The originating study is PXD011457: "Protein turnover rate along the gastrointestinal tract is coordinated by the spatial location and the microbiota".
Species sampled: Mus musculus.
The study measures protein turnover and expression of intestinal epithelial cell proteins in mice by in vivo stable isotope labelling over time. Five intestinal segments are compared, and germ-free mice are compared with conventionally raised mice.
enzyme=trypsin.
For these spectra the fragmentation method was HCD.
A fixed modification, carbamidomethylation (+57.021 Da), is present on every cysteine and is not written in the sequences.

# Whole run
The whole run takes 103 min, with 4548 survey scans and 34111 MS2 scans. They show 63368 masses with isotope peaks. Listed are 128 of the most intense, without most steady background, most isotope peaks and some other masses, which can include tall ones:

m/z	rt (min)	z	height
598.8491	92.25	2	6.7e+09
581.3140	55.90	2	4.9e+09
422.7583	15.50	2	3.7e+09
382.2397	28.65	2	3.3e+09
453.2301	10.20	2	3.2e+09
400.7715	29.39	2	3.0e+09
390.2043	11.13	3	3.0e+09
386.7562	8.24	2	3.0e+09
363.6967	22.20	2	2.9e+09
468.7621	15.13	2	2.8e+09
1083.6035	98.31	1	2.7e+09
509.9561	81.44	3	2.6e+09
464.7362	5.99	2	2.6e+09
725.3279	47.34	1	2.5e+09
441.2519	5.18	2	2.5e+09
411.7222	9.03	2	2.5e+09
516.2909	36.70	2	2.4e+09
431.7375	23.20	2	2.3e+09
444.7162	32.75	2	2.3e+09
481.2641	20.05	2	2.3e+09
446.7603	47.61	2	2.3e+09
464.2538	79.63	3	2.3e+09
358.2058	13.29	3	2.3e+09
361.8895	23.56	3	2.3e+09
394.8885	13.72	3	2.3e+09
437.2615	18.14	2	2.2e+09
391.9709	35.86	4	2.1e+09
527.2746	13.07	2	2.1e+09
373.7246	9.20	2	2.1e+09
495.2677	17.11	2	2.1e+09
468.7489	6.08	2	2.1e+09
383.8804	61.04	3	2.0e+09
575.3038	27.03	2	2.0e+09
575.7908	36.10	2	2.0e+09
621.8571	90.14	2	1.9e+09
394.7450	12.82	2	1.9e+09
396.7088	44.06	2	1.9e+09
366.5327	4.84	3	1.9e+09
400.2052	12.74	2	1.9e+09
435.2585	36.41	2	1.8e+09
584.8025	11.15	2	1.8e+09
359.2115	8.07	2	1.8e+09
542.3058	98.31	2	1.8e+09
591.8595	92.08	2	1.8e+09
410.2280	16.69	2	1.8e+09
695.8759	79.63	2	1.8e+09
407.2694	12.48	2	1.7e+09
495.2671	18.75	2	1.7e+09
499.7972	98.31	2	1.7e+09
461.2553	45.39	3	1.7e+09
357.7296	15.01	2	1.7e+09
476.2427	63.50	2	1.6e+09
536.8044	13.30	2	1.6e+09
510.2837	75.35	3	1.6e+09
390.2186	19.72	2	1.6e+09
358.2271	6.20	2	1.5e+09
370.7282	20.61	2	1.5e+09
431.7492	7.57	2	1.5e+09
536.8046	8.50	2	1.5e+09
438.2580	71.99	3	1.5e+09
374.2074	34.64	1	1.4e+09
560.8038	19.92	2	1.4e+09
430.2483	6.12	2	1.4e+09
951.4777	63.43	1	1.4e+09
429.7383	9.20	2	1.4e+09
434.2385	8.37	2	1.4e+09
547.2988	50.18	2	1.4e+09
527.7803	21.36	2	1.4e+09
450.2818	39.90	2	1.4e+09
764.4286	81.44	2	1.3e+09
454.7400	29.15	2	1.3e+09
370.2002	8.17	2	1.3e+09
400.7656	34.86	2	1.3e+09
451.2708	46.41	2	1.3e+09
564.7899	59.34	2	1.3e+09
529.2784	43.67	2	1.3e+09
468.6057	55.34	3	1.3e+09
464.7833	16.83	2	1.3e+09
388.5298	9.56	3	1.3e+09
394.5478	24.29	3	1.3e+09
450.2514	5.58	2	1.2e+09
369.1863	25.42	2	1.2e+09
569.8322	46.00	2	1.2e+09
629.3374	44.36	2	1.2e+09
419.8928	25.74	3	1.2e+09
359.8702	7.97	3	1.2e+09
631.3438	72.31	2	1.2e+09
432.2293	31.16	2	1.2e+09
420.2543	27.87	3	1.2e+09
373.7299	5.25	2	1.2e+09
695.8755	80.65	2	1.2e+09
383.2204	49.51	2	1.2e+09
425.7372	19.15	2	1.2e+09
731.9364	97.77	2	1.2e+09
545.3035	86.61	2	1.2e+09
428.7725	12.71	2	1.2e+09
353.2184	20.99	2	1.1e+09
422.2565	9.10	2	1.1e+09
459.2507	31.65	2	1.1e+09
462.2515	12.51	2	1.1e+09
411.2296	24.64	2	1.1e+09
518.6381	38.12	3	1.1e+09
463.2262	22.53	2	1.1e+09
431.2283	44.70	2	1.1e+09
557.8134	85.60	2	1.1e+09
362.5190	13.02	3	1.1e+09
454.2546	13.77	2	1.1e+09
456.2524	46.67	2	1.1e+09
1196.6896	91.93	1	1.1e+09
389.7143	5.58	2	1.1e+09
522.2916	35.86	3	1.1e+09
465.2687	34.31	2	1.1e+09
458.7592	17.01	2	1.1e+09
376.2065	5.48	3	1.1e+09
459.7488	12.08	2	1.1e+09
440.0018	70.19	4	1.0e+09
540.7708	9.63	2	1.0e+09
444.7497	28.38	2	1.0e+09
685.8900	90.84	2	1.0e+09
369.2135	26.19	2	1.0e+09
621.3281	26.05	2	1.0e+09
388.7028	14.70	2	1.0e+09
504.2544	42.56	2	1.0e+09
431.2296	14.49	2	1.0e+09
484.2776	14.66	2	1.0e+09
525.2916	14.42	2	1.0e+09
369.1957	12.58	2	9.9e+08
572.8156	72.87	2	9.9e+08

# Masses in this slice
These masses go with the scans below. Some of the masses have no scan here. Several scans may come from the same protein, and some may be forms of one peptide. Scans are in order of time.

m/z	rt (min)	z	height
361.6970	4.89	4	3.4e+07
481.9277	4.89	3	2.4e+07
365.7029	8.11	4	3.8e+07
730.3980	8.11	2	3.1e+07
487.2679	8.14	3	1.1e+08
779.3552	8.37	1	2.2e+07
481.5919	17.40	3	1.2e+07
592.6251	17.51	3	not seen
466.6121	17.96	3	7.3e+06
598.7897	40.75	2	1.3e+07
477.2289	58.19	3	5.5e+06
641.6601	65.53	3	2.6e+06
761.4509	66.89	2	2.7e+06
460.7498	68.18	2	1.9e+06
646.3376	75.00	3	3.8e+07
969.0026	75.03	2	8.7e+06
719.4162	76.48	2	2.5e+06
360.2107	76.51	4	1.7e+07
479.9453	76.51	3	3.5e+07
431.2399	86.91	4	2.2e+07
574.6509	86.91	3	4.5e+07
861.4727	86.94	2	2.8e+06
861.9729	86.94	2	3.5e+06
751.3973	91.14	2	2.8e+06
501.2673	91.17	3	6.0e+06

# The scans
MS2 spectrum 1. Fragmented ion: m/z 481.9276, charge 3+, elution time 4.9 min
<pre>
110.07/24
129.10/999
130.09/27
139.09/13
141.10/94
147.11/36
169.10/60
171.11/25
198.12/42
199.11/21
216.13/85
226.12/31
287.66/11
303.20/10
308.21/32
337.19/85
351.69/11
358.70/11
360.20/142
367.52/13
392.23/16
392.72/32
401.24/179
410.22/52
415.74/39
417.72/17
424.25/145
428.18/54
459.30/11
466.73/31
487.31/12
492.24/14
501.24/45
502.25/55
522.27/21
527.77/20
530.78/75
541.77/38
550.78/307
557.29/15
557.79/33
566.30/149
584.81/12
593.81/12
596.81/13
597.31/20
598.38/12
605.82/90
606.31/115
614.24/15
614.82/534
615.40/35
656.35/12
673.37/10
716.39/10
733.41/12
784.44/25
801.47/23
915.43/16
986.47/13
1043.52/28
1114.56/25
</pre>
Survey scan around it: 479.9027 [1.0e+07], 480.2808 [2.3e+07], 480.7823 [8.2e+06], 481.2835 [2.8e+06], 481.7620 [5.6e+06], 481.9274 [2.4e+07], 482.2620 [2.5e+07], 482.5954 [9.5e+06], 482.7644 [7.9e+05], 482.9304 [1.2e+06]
Rank 1: SKPAGSDGERRGVK (confidence 0.99)
From: Heterogeneous nuclear ribonucleoprotein U-like protein 2 (Hnrnpul2, Q00PI9)
Peak annotations:
147.11,y1
303.20,y3
459.30,y4
308.21,y5++
801.47,y7
401.24,y7++
530.78,y10++
566.30,y11++
614.82,y12++
410.22,y12+++
216.13,b2
129.10,y1-H2O
130.09,y1-NH3
598.38,y5-NH3
784.44,y7-NH3
392.23,y7-H2O++
392.72,y7-NH3++
1043.52,y10-NH3
522.27,y10-NH3++
1114.56,y11-NH3
557.29,y11-H2O++
557.79,y11-NH3++
605.82,y12-H2O++
606.31,y12-NH3++
198.12,b2-H2O
199.11,b2-NH3
141.10,internal PA-CO
169.10,internal PA
226.12,internal PAG
428.18,internal PAGSD

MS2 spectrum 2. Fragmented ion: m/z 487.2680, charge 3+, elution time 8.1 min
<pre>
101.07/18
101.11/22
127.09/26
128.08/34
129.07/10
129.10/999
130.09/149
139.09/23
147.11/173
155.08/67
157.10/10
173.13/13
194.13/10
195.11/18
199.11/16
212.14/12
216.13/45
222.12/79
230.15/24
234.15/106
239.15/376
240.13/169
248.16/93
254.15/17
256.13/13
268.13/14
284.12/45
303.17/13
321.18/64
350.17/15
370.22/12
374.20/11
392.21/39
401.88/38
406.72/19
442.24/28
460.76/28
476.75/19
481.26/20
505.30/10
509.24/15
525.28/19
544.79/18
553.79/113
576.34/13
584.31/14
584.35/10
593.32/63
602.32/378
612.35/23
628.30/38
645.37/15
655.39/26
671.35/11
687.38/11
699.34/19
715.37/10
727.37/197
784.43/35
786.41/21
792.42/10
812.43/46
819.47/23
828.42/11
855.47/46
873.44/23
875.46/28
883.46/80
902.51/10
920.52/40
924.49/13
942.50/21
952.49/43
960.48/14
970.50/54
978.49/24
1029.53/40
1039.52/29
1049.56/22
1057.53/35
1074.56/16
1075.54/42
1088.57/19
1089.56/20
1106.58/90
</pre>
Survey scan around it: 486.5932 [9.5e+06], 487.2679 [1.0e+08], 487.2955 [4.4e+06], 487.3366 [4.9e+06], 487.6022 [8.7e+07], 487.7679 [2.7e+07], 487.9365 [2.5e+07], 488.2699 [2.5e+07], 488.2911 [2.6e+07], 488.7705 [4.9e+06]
Rank 1: QKPGETSRALASSK (confidence 0.99)
From: Activated RNA polymerase II transcriptional coactivator p15 (Sub1, P11031)
Peak annotations:
147.11,y1
234.15,y2
321.18,y3
392.21,y4
505.30,y5
576.34,y6
819.47,y8
920.52,y9
460.76,y9++
1049.56,y10
525.28,y10++
1106.58,y11
553.79,y11++
602.32,y12++
401.88,y12+++
129.10,y1-H2O
130.09,y1-NH3
216.13,y2-H2O
303.17,y3-H2O
374.20,y4-H2O
902.51,y9-H2O
1088.57,y11-H2O
1089.56,y11-NH3
544.79,y11-H2O++
593.32,y12-H2O++
239.15,b2-H2O
240.13,b2-NH3
101.07,a1
481.26,precursor-H2O+++
127.09,internal PG-CO
155.08,internal PG
284.12,internal PGE
628.30,internal PGETSR
101.11,imm(K)

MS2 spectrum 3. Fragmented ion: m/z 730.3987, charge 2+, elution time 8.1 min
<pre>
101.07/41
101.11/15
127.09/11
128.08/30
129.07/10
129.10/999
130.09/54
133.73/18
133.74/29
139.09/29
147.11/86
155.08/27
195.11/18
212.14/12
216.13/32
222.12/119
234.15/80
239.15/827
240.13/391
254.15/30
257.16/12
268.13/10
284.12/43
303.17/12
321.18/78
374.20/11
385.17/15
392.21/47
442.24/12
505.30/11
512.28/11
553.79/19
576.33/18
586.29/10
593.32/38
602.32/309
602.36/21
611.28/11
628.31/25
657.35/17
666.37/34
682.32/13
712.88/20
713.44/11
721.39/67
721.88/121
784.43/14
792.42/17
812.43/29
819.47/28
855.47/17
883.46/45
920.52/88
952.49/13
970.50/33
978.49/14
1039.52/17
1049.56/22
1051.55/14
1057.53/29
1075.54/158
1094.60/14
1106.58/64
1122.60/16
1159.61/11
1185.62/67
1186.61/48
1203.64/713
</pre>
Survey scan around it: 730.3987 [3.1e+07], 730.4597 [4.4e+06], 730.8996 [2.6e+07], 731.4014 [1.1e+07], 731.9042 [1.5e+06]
The same neutral mass as scan 2, in a different charge state and at about the same time. The peaks in common include that scan's y5, y6, y8, y9, y10, y11, y11++ and y12++.
Rank 1: QKPGETSRALASSK (confidence 0.99)
From: Activated RNA polymerase II transcriptional coactivator p15 (Sub1, P11031)
Peak annotations:
147.11,y1
234.15,y2
321.18,y3
392.21,y4
505.30,y5
576.33,y6
819.47,y8
920.52,y9
1049.56,y10
1106.58,y11
553.79,y11++
1203.64,y12
602.32,y12++
666.37,y13++
257.16,b2
657.35,b13++
129.10,y1-H2O
130.09,y1-NH3
216.13,y2-H2O
303.17,y3-H2O
374.20,y4-H2O
1185.62,y12-H2O
1186.61,y12-NH3
593.32,y12-H2O++
239.15,b2-H2O
240.13,b2-NH3
1051.55,b10-NH3
1122.60,b11-NH3
101.07,a1
721.39,precursor-H2O++
721.88,precursor-NH3++
127.09,internal PG-CO
155.08,internal PG
284.12,internal PGE
385.17,internal PGET
628.31,internal PGETSR
101.11,imm(K)

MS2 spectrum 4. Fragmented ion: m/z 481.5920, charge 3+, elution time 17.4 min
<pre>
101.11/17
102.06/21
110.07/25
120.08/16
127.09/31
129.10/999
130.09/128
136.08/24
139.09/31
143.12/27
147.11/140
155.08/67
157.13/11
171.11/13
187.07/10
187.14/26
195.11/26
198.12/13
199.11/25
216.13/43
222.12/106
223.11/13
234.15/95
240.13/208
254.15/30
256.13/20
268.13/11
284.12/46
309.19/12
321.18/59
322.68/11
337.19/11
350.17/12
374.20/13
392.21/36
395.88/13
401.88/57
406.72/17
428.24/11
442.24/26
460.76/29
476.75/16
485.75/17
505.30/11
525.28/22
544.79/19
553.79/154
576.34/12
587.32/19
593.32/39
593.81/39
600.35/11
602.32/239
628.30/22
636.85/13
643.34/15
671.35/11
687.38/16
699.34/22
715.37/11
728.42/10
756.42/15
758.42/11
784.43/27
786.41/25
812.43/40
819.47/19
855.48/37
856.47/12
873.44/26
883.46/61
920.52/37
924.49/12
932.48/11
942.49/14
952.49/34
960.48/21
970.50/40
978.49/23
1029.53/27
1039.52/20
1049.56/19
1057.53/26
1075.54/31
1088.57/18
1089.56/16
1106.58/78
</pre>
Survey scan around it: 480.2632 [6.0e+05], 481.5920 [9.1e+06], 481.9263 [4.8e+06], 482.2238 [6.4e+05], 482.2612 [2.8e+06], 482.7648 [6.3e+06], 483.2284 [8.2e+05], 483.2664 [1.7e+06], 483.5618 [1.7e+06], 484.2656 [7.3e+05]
Compared with scan 2, this peptide measures about 17.03 Da lighter. Recurring here: that scan's y9, y9++, y10, y10++, y11, y11++, y12++ and y12+++.
Rank 1: (pyro)-QKPGETSRALASSK (confidence 0.99)
From: Activated RNA polymerase II transcriptional coactivator p15 (Sub1, P11031)
Peak annotations:
147.11,y1
234.15,y2
321.18,y3
392.21,y4
505.30,y5
576.34,y6
819.47,y8
920.52,y9
460.76,y9++
1049.56,y10
525.28,y10++
1106.58,y11
553.79,y11++
602.32,y12++
401.88,y12+++
240.13,b2
337.19,b3
129.10,y1-H2O
130.09,y1-NH3
216.13,y2-H2O
374.20,y4-H2O
1088.57,y11-H2O
1089.56,y11-NH3
544.79,y11-H2O++
593.32,y12-H2O++
222.12,b2-H2O
223.11,b2-NH3
309.19,a3
127.09,internal PG-CO
155.08,internal PG
187.07,internal GE
284.12,internal PGE
628.30,internal PGETSR
101.11,imm(K)
102.06,imm(E)
593.81,y12-H2O++ iso1

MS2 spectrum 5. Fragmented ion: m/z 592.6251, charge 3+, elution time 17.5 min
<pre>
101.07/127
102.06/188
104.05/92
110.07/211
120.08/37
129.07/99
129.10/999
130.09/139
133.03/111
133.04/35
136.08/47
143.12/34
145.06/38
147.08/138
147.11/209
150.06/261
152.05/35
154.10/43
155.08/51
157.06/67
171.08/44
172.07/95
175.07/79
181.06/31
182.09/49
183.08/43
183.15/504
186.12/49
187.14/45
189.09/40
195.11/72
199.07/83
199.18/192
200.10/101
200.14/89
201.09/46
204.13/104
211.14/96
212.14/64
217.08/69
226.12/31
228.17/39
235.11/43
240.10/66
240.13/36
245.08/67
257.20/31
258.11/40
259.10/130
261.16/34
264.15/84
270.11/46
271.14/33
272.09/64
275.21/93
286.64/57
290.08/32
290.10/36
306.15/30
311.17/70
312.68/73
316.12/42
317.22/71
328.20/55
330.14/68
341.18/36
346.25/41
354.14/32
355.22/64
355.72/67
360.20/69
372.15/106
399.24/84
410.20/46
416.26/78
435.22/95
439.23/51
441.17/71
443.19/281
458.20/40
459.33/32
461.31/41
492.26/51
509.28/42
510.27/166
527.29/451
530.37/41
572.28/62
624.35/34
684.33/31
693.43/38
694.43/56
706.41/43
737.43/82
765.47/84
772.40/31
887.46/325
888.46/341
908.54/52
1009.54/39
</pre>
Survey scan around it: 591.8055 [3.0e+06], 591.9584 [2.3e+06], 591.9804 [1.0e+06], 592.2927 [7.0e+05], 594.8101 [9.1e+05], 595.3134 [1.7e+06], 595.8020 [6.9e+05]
Rank 1: ESAVKQETESLHGSSGK via the M+2 peak (confidence 0.80)
From: Exocyst complex component 1 (Exoc1, Q8R3S6), if the peptide is right
Peak annotations:
147.11,y1
204.13,y2
435.22,y5
572.28,y6
286.64,y6++
217.08,b2
129.10,y1-H2O
130.09,y1-NH3
186.12,y2-H2O
199.07,b2-H2O
270.11,b3-H2O
102.06,a1
189.09,a2
101.07,imm(Q)
110.07,imm(H)

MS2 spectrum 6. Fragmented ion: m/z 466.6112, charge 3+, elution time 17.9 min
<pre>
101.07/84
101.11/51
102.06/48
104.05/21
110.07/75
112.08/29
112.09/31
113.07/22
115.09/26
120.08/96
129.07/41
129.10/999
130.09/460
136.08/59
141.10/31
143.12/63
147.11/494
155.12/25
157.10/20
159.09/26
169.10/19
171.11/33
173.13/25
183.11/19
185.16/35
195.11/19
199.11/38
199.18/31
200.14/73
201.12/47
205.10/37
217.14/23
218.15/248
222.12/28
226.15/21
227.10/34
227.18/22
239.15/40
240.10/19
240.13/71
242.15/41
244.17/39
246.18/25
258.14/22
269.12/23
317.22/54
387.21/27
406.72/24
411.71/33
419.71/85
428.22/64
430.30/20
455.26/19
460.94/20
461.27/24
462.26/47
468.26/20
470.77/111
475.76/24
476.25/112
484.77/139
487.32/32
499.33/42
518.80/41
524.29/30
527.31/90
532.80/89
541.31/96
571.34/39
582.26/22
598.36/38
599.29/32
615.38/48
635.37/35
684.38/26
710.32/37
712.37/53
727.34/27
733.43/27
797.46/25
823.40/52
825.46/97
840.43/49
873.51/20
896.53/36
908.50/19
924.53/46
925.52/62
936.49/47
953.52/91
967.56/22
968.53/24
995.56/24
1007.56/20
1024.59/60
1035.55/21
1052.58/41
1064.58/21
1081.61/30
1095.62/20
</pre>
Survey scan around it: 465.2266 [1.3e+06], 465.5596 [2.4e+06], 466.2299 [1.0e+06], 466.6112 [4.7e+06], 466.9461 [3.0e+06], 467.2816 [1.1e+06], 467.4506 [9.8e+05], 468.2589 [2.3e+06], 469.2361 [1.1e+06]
Rank 1: KQNAERQLLVAK (confidence 0.99)
From: Stromal interaction molecule 1 (Stim1, P70302)
Peak annotations:
147.11,y1
218.15,y2
317.22,y3
430.30,y4
571.34,y10++
635.37,y11++
428.22,b7++
968.53,b8
484.77,b8++
1081.61,b9
541.31,b9++
129.10,y1-H2O
130.09,y1-NH3
200.14,y2-H2O
201.12,y2-NH3
239.15,b2-H2O
240.13,b2-NH3
120.08,b2-H2O++
419.71,b7-NH3++
475.76,b8-H2O++
476.25,b8-NH3++
1064.58,b9-NH3
532.80,b9-NH3++
101.11,a1
460.94,precursor-NH3+++
101.07,imm(Q)
102.06,imm(E)
112.09,imm(R-NH3)
461.27,precursor-NH3+++ iso1

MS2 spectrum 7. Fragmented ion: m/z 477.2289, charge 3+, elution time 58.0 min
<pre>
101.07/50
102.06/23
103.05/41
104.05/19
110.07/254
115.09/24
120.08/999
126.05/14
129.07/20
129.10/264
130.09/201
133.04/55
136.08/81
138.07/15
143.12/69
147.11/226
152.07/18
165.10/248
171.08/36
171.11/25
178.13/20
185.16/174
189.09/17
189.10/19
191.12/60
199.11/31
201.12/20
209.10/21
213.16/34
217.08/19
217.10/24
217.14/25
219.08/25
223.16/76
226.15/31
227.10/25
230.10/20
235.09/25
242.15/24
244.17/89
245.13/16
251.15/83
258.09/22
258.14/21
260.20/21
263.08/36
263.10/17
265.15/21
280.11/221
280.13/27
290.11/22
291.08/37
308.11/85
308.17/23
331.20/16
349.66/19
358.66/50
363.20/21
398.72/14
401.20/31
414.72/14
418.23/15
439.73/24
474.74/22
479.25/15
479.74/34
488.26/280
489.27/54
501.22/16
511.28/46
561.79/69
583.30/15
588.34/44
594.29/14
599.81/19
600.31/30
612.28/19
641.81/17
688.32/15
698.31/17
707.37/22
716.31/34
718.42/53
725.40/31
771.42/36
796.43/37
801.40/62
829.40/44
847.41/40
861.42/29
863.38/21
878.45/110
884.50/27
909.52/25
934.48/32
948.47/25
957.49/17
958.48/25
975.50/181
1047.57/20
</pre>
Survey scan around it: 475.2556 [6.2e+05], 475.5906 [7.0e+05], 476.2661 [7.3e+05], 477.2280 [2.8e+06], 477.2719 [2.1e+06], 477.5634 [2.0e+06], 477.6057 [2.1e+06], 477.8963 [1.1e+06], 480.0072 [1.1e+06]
Rank 1: FCFPCSRQSIK (confidence 0.99)
From: Interferon regulatory factor 2-binding protein 2 (Irf2bp2, E9Q1P8)
Peak annotations:
147.11,y1
260.20,y2
718.42,y6
878.45,y7
439.73,y7++
975.50,y8
488.26,y8++
561.79,y9++
641.81,y10++
308.11,b2
129.10,y1-H2O
130.09,y1-NH3
861.42,y7-NH3
957.49,y8-H2O
958.48,y8-NH3
479.25,y8-H2O++
479.74,y8-NH3++
280.11,a2
201.12,internal SI
217.14,internal FP-CO
230.10,internal PC-CO
245.13,internal FP
258.09,internal PC
501.22,internal PCSR
716.31,internal PCSRQS
101.07,imm(Q)
120.08,imm(F)
133.04,imm(C(cam))

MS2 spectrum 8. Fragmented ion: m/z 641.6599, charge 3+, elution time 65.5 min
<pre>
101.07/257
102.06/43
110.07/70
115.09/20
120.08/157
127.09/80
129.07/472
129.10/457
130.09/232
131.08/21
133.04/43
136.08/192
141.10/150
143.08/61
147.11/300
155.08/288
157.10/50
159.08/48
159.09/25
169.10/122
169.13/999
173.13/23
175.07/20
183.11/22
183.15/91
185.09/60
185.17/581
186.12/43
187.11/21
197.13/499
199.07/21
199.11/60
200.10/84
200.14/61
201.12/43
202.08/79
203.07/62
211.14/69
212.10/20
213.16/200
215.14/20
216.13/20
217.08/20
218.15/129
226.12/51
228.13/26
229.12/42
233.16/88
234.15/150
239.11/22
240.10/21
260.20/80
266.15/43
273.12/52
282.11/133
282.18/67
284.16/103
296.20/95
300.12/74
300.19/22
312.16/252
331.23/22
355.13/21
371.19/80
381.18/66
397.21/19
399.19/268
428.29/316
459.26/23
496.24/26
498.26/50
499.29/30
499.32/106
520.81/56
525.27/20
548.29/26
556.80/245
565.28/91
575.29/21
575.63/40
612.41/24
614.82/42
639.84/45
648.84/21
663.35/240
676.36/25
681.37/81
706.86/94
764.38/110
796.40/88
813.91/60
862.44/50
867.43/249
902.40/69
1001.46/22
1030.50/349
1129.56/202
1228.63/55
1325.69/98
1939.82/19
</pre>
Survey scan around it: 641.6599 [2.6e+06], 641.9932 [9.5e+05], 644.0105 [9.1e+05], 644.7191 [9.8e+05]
Rank 1: GAAPVDSPVVYADRAGYSK (confidence 0.99)
From: LIM and cysteine-rich domains protein 1 (Lmcd1, Q8VEE1)
Peak annotations:
147.11,y1
234.15,y2
397.21,y3
199.11,y3++
525.27,y5
681.37,y6
796.40,y7
867.43,y8
1030.50,y9
1129.56,y10
565.28,y10++
1228.63,y11
614.82,y11++
1325.69,y12
663.35,y12++
706.86,y13++
764.38,y14++
813.91,y15++
862.44,y16++
575.29,y16+++
129.07,b2
200.10,b3
129.10,y1-H2O
130.09,y1-NH3
216.13,y2-H2O
101.07,a2
266.15,internal SPV-H2O
282.11,internal DSP-H2O
284.16,internal SPV
296.20,internal PVV
300.12,internal DSP
312.16,internal PVD
399.19,internal PVDS
459.26,internal PVVY
496.24,internal PVDSP
136.08,imm(Y)
575.63,y16+++ iso1

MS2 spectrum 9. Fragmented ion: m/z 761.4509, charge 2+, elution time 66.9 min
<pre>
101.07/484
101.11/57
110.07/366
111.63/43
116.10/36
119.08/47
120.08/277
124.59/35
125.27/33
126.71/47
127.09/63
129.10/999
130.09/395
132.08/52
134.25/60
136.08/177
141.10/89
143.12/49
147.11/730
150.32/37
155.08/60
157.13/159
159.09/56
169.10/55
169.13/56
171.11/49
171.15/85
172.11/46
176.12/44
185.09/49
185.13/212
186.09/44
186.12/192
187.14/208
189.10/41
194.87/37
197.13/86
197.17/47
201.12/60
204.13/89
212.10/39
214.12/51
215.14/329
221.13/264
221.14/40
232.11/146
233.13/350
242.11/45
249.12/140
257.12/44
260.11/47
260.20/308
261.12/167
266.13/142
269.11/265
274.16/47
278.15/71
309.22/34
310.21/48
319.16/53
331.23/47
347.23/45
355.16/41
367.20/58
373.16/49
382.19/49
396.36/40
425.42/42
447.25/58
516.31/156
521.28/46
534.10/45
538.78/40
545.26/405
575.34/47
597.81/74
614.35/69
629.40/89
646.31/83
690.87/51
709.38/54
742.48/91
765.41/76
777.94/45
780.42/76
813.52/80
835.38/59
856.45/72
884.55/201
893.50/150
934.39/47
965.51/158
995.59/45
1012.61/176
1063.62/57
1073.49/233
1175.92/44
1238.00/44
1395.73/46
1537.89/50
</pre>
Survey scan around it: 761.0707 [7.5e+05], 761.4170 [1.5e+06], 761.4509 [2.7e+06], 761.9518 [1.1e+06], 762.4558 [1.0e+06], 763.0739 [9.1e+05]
Rank 1: KLMHQAALLGQALK (confidence 0.99)
From: Thioredoxin reductase 1, cytoplasmic (Txnrd1, Q9JMH6)
Peak annotations:
147.11,y1
260.20,y2
331.23,y3
516.31,y5
629.40,y6
742.48,y7
813.52,y8
884.55,y9
1012.61,y10
575.34,y11++
709.38,b6
780.42,b7
893.50,b8
447.25,b8++
1063.62,b10
129.10,y1-H2O
130.09,y1-NH3
995.59,y10-NH3
101.11,a1
257.12,internal GQA
382.19,internal LMH
101.07,imm(Q)
110.07,imm(H)

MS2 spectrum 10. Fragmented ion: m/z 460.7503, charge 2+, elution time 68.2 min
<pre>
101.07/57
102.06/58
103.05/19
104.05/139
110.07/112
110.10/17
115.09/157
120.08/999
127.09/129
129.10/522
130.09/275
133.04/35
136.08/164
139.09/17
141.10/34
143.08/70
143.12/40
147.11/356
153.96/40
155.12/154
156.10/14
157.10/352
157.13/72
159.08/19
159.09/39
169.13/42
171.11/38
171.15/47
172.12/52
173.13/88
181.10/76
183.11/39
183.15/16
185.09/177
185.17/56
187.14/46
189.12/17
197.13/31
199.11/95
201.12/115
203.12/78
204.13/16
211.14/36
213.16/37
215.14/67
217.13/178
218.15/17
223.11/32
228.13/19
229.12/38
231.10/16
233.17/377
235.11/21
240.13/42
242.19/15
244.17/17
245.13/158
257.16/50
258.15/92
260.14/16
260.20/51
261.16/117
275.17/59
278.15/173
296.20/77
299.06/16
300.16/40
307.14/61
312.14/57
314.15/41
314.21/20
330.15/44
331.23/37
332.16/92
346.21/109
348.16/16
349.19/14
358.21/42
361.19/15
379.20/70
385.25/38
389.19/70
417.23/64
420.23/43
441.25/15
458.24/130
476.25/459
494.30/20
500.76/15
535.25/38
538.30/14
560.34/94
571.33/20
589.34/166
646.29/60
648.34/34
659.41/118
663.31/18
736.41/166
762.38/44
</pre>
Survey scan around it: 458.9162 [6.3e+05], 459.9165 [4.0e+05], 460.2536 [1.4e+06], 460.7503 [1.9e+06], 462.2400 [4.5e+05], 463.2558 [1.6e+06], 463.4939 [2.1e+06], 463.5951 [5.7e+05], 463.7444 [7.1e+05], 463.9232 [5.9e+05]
Rank 1: SPFLPTMK (confidence 0.99)
From: AT-rich interactive domain-containing protein 1B (Arid1b, E9Q4N7)
Peak annotations:
147.11,y1
278.15,y2
379.20,y3
476.25,y4
589.34,y5
736.41,y6
417.23,y7++
185.09,b2
332.16,b3
129.10,y1-H2O
130.09,y1-NH3
260.14,y2-H2O
361.19,y3-H2O
458.24,y4-H2O
571.33,y5-H2O
314.15,b3-H2O
157.10,a2
171.11,internal PT-CO
181.10,internal PT-H2O
183.15,internal LP-CO
199.11,internal PT
211.14,internal LP
217.13,internal PF-CO
233.17,internal FL-CO
245.13,internal PF
261.16,internal FL
312.14,internal PTM-H2O
330.15,internal PTM
358.21,internal PFL
104.05,imm(M)
120.08,imm(F)

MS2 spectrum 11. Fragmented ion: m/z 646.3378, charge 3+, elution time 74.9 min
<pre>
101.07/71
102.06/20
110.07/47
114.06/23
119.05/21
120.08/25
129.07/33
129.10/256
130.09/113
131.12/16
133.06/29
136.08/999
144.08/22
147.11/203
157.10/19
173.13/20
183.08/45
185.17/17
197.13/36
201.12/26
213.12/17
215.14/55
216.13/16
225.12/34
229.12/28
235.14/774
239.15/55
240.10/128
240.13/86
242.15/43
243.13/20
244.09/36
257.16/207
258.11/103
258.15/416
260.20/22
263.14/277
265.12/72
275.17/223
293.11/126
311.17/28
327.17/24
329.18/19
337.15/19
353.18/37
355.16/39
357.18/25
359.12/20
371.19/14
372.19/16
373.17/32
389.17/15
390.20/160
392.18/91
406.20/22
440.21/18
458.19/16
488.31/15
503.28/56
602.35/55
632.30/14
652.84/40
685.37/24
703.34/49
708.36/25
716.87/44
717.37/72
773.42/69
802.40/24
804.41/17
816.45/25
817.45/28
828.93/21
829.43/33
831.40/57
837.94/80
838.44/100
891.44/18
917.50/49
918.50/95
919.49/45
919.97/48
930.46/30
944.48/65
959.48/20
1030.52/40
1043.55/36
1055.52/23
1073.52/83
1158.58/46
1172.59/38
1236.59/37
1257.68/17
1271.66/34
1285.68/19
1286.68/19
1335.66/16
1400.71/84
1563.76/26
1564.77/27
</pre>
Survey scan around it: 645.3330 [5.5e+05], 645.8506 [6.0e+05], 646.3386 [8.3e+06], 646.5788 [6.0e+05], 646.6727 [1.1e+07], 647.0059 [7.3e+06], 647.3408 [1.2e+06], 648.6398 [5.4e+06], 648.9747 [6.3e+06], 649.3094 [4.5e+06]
Rank 1: VYELQASRVSSDVIDQK (confidence 0.99)
From: Eukaryotic translation initiation factor 3 subunit L (Eif3l, Q8QZY1)
Peak annotations:
147.11,y1
275.17,y2
390.20,y3
503.28,y4
602.35,y5
717.37,y6
804.41,y7
891.44,y8
652.84,y12++
716.87,y13++
773.42,y14++
837.94,y15++
263.14,b2
392.18,b3
1335.66,b12
129.10,y1-H2O
130.09,y1-NH3
257.16,y2-H2O
258.15,y2-NH3
372.19,y3-H2O
373.17,y3-NH3
1286.68,y12-H2O
708.36,y13-NH3++
828.93,y15-H2O++
930.46,b8-NH3
235.14,a2
201.12,internal ID-CO
215.14,internal EL-CO
225.12,internal EL-H2O
229.12,internal ID
242.15,internal LQ
243.13,internal EL
244.09,internal DQ
265.12,internal YE-CO
293.11,internal YE
353.18,internal ELQ-H2O
357.18,internal IDQ
371.19,internal ELQ
389.17,internal VSSD
406.20,internal YEL
101.07,imm(Q)
102.06,imm(E)
136.08,imm(Y)
829.43,y15-H2O++ iso1
838.44,y15++ iso1

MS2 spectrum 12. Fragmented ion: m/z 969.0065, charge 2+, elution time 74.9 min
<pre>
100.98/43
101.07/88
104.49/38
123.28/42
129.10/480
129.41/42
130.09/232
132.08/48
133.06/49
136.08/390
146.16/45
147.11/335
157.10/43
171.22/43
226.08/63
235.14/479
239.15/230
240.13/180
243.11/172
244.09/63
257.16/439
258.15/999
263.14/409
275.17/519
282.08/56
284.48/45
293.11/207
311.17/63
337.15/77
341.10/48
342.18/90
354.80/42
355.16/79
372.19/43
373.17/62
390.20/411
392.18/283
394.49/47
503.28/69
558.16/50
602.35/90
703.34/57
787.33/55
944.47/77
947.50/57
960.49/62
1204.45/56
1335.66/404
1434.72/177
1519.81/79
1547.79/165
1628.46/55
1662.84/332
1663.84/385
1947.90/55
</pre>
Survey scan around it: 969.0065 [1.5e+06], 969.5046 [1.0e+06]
Same neutral mass as scan 11, in a different charge state and at about the same time. Shared peaks include scan 11's b2, b3, b12, y1, y2, y3, y4 and y5.
Rank 1: VYELQASRVSSDVIDQK (confidence 0.99)
From: Eukaryotic translation initiation factor 3 subunit L (Eif3l, Q8QZY1)
Peak annotations:
147.11,y1
275.17,y2
390.20,y3
503.28,y4
602.35,y5
263.14,b2
392.18,b3
947.50,b8
1335.66,b12
1434.72,b13
1662.84,b15
129.10,y1-H2O
130.09,y1-NH3
257.16,y2-H2O
258.15,y2-NH3
372.19,y3-H2O
373.17,y3-NH3
235.14,a2
960.49,precursor-NH3++
244.09,internal DQ
293.11,internal YE
101.07,imm(Q)
136.08,imm(Y)
1663.84,b15 iso1

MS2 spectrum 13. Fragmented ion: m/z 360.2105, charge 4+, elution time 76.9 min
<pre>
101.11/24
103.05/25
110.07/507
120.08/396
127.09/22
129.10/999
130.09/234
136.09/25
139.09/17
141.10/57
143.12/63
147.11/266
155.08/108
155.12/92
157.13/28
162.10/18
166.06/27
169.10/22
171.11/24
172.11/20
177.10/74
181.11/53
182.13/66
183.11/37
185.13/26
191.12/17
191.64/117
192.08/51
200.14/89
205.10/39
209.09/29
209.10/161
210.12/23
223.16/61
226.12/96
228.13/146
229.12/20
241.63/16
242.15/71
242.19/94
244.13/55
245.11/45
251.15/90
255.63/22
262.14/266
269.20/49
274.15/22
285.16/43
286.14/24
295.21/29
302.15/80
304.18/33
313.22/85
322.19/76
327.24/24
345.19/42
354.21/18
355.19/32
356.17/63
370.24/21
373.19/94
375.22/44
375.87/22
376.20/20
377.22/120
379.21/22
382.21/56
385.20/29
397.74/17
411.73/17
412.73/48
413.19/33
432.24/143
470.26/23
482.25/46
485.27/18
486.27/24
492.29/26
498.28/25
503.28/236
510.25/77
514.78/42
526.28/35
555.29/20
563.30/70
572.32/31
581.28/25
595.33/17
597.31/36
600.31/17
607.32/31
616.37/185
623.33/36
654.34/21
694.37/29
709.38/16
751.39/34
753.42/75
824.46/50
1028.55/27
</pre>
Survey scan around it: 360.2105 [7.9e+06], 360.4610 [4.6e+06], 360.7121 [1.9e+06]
Rank 1: IKAPGFAHLAGLDK (confidence 0.99)
From: NADH dehydrogenase [ubiquinone] iron-sulfur protein 2, mitochondrial (Ndufs2, Q91WD5)
Peak annotations:
147.11,y1
262.14,y2
375.22,y3
432.24,y4
503.28,y5
616.37,y6
753.42,y7
377.22,y7++
824.46,y8
412.73,y8++
486.27,y9++
1028.55,y10
514.78,y10++
563.30,y11++
375.87,y11+++
242.19,b2
313.22,b3
411.73,b8++
129.10,y1-H2O
130.09,y1-NH3
244.13,y2-H2O
245.11,y2-NH3
485.27,y5-H2O
295.21,b3-H2O
127.09,internal PG-CO
141.10,internal AP-CO
143.12,internal GL-CO
155.08,internal PG
157.13,internal LA-CO
169.10,internal AP
171.11,internal GL
177.10,internal GF-CO
181.11,internal AH-CO
185.13,internal LA
200.14,internal KA
205.10,internal GF
209.10,internal AH
223.16,internal HL-CO
226.12,internal APG
229.12,internal LD
242.15,internal LAG
251.15,internal HL
286.14,internal GLD
302.15,internal PGF
322.19,internal AHL
354.21,internal KAPG
356.17,internal FAH
373.19,internal APGF
379.21,internal HLAG
413.19,internal GFAH
510.25,internal PGFAH
623.33,internal PGFAHL
101.11,imm(K)
110.07,imm(H)
120.08,imm(F)

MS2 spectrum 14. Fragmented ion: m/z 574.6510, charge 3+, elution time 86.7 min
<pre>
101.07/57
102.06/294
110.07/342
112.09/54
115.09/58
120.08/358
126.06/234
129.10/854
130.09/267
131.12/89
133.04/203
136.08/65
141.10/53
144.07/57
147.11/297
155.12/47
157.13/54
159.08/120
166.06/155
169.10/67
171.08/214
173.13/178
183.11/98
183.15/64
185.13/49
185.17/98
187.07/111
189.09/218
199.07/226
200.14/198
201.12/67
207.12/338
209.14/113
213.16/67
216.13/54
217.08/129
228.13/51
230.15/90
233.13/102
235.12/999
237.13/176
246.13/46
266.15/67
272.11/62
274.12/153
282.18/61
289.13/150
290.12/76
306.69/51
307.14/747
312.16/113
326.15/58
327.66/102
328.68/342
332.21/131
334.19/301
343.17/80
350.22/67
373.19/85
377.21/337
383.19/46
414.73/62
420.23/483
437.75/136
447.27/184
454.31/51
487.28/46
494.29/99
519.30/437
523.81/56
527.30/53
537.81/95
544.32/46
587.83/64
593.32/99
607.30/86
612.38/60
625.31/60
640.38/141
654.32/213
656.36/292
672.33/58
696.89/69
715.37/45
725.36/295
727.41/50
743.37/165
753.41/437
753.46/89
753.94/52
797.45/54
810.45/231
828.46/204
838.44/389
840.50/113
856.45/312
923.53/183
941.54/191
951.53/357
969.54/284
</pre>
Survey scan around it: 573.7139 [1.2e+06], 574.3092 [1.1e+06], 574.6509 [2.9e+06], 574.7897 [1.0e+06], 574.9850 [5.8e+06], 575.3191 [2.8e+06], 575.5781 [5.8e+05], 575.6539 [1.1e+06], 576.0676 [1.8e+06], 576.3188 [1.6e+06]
Rank 1: ESLADRALLPHVLCK (confidence 0.99)
From: Heterogeneous nuclear ribonucleoprotein U-like protein 2 (Hnrnpul2, Q00PI9)
Peak annotations:
147.11,y1
307.14,y2
420.23,y3
519.30,y4
656.36,y5
328.68,y5++
753.41,y6
377.21,y6++
696.89,y12++
217.08,b2
672.33,b6
743.37,b7
856.45,b8
969.54,b9
129.10,y1-H2O
130.09,y1-NH3
289.13,y2-H2O
290.12,y2-NH3
199.07,b2-H2O
312.16,b3-H2O
383.19,b4-H2O
654.32,b6-H2O
327.66,b6-H2O++
725.36,b7-H2O
838.44,b8-H2O
951.53,b9-H2O
593.32,b11-H2O++
102.06,a1
189.09,a2
715.37,a7
828.46,a8
941.54,a9
157.13,internal LA-CO
159.08,internal AD-CO
173.13,internal SL-CO
183.11,internal SL-H2O
185.13,internal LA
185.17,internal VL-CO
187.07,internal AD
201.12,internal SL
207.12,internal PH-CO
209.14,internal HV-CO
213.16,internal VL
235.12,internal PH
237.13,internal HV
246.13,internal LC-CO
274.12,internal LC
334.19,internal PHV
343.17,internal ADR
350.22,internal HVL
373.19,internal VLC
447.27,internal LPHV
454.31,internal RALL
607.30,internal PHVLC
110.07,imm(H)
112.09,imm(R-NH3)
133.04,imm(C(cam))

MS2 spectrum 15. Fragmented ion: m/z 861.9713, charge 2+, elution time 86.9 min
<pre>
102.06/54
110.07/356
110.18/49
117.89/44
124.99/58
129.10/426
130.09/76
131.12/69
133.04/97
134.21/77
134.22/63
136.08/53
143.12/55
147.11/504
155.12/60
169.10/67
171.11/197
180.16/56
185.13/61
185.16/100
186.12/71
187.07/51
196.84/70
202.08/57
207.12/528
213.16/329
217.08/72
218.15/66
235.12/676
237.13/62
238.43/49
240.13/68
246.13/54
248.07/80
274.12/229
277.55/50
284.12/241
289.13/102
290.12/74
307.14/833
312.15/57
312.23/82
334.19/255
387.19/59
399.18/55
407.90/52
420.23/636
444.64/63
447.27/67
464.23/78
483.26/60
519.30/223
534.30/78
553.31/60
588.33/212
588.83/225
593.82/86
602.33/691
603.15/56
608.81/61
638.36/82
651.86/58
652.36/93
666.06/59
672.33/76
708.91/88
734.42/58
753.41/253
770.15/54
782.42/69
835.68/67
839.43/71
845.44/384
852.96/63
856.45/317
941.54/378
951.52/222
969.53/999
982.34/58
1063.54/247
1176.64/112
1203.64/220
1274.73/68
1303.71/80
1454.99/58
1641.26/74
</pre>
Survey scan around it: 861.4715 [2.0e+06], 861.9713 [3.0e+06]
Rank 1: ESLADRALLPHVLCK via the M+1 peak (confidence 0.99)
From: Heterogeneous nuclear ribonucleoprotein U-like protein 2 (Hnrnpul2, Q00PI9)
Peak annotations:
147.11,y1
307.14,y2
420.23,y3
519.30,y4
753.41,y6
217.08,b2
672.33,b6
856.45,b8
969.53,b9
1203.64,b11
602.33,b11++
651.86,b12++
129.10,y1-H2O
130.09,y1-NH3
289.13,y2-H2O
290.12,y2-NH3
652.36,y11-H2O++
312.15,b3-H2O
839.43,b8-NH3
951.52,b9-H2O
102.06,a1
941.54,a9
852.96,precursor-NH3++
185.13,internal LA
185.16,internal VL-CO
187.07,internal AD
207.12,internal PH-CO
213.16,internal VL
235.12,internal PH
237.13,internal HV
246.13,internal LC-CO
274.12,internal LC
334.19,internal PHV
387.19,internal SLAD
447.27,internal LPHV
110.07,imm(H)
133.04,imm(C(cam))

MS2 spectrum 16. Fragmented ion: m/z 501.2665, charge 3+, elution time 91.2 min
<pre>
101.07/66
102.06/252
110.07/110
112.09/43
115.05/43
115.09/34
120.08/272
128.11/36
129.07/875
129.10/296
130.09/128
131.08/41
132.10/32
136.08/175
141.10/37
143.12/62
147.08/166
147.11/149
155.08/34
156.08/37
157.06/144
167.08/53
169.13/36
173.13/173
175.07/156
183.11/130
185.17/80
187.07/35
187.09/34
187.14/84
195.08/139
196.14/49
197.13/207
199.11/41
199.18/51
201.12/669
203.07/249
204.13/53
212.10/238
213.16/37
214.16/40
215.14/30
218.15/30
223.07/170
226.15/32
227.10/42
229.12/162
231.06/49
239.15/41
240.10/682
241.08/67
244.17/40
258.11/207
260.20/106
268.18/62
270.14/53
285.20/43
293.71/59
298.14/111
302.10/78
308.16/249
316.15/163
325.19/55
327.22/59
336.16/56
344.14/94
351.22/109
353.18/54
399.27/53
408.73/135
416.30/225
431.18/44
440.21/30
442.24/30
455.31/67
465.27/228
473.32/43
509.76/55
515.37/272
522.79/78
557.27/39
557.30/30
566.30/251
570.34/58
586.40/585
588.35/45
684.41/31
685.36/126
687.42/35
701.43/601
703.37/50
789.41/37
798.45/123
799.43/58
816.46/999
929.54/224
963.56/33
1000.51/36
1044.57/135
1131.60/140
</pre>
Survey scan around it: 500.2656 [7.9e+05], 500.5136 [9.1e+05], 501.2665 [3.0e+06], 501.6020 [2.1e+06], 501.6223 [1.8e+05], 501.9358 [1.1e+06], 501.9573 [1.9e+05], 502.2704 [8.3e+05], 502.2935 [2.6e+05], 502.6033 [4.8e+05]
Rank 1: EQISDIDDAVRKL (confidence 0.99)
From: Activated RNA polymerase II transcriptional coactivator p15 (Sub1, P11031)
Peak annotations:
132.10,y1
260.20,y2
416.30,y3
515.37,y4
586.40,y5
293.71,y5++
701.43,y6
351.22,y6++
816.46,y7
408.73,y7++
929.54,y8
465.27,y8++
1044.57,y9
522.79,y9++
1131.60,y10
566.30,y10++
258.11,b2
399.27,y3-NH3
684.41,y6-NH3
798.45,y7-H2O
799.43,y7-NH3
557.30,y10-H2O++
240.10,b2-H2O
241.08,b2-NH3
353.18,b3-H2O
440.21,b4-H2O
102.06,a1
173.13,internal IS-CO
175.07,internal SD-CO
183.11,internal IS-H2O
187.07,internal DA
201.12,internal IS
203.07,internal SD
229.12,internal DI
231.06,internal DD
285.20,internal RK
298.14,internal ISD-H2O
302.10,internal DDA
316.15,internal ISD
327.22,internal AVR
344.14,internal DID
431.18,internal SDID
442.24,internal DAVR
455.31,internal AVRK
101.07,imm(Q)
112.09,imm(R-NH3)

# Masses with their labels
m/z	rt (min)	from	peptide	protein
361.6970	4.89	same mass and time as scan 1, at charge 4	SKPAGSDGERRGVK	Hnrnpul2
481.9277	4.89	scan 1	SKPAGSDGERRGVK	Hnrnpul2
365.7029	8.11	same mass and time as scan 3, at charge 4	QKPGETSRALASSK	Sub1
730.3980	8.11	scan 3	QKPGETSRALASSK	Sub1
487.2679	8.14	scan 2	QKPGETSRALASSK	Sub1
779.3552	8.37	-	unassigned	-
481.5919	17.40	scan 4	(pyro)-QKPGETSRALASSK	Sub1
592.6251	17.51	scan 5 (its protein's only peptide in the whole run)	ESAVKQETESLHGSSGK via the M+2 peak (uncertain)	Exoc1, if the peptide is right (rests on one peptide)
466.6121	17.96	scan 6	KQNAERQLLVAK	Stim1
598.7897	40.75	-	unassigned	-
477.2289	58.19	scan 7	FCFPCSRQSIK	Irf2bp2
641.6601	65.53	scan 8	GAAPVDSPVVYADRAGYSK	Lmcd1
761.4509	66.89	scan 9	KLMHQAALLGQALK	Txnrd1
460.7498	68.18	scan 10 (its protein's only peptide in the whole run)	SPFLPTMK	Arid1b (rests on one peptide)
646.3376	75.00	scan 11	VYELQASRVSSDVIDQK	Eif3l
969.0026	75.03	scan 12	VYELQASRVSSDVIDQK	Eif3l
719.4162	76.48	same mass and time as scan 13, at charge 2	IKAPGFAHLAGLDK	Ndufs2
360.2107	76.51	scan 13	IKAPGFAHLAGLDK	Ndufs2
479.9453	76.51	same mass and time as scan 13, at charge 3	IKAPGFAHLAGLDK	Ndufs2
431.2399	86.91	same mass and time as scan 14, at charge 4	ESLADRALLPHVLCK	Hnrnpul2
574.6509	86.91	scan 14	ESLADRALLPHVLCK	Hnrnpul2
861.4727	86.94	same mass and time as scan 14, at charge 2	ESLADRALLPHVLCK	Hnrnpul2
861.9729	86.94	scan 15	ESLADRALLPHVLCK via the M+1 peak	Hnrnpul2
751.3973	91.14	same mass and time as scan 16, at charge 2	EQISDIDDAVRKL	Sub1
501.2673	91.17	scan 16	EQISDIDDAVRKL	Sub1

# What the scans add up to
- Scans 1, 14 and 15: 2 peptides of Heterogeneous nuclear ribonucleoprotein U-like protein 2 (Hnrnpul2, Q00PI9). These scans cover residues 186-199 and 390-404 of its 745 residues.
- Scans 2, 3, 4 and 16: 2 peptides of Activated RNA polymerase II transcriptional coactivator p15 (Sub1, P11031). These scans cover residues 40-53 and 115-127 of its 127 residues.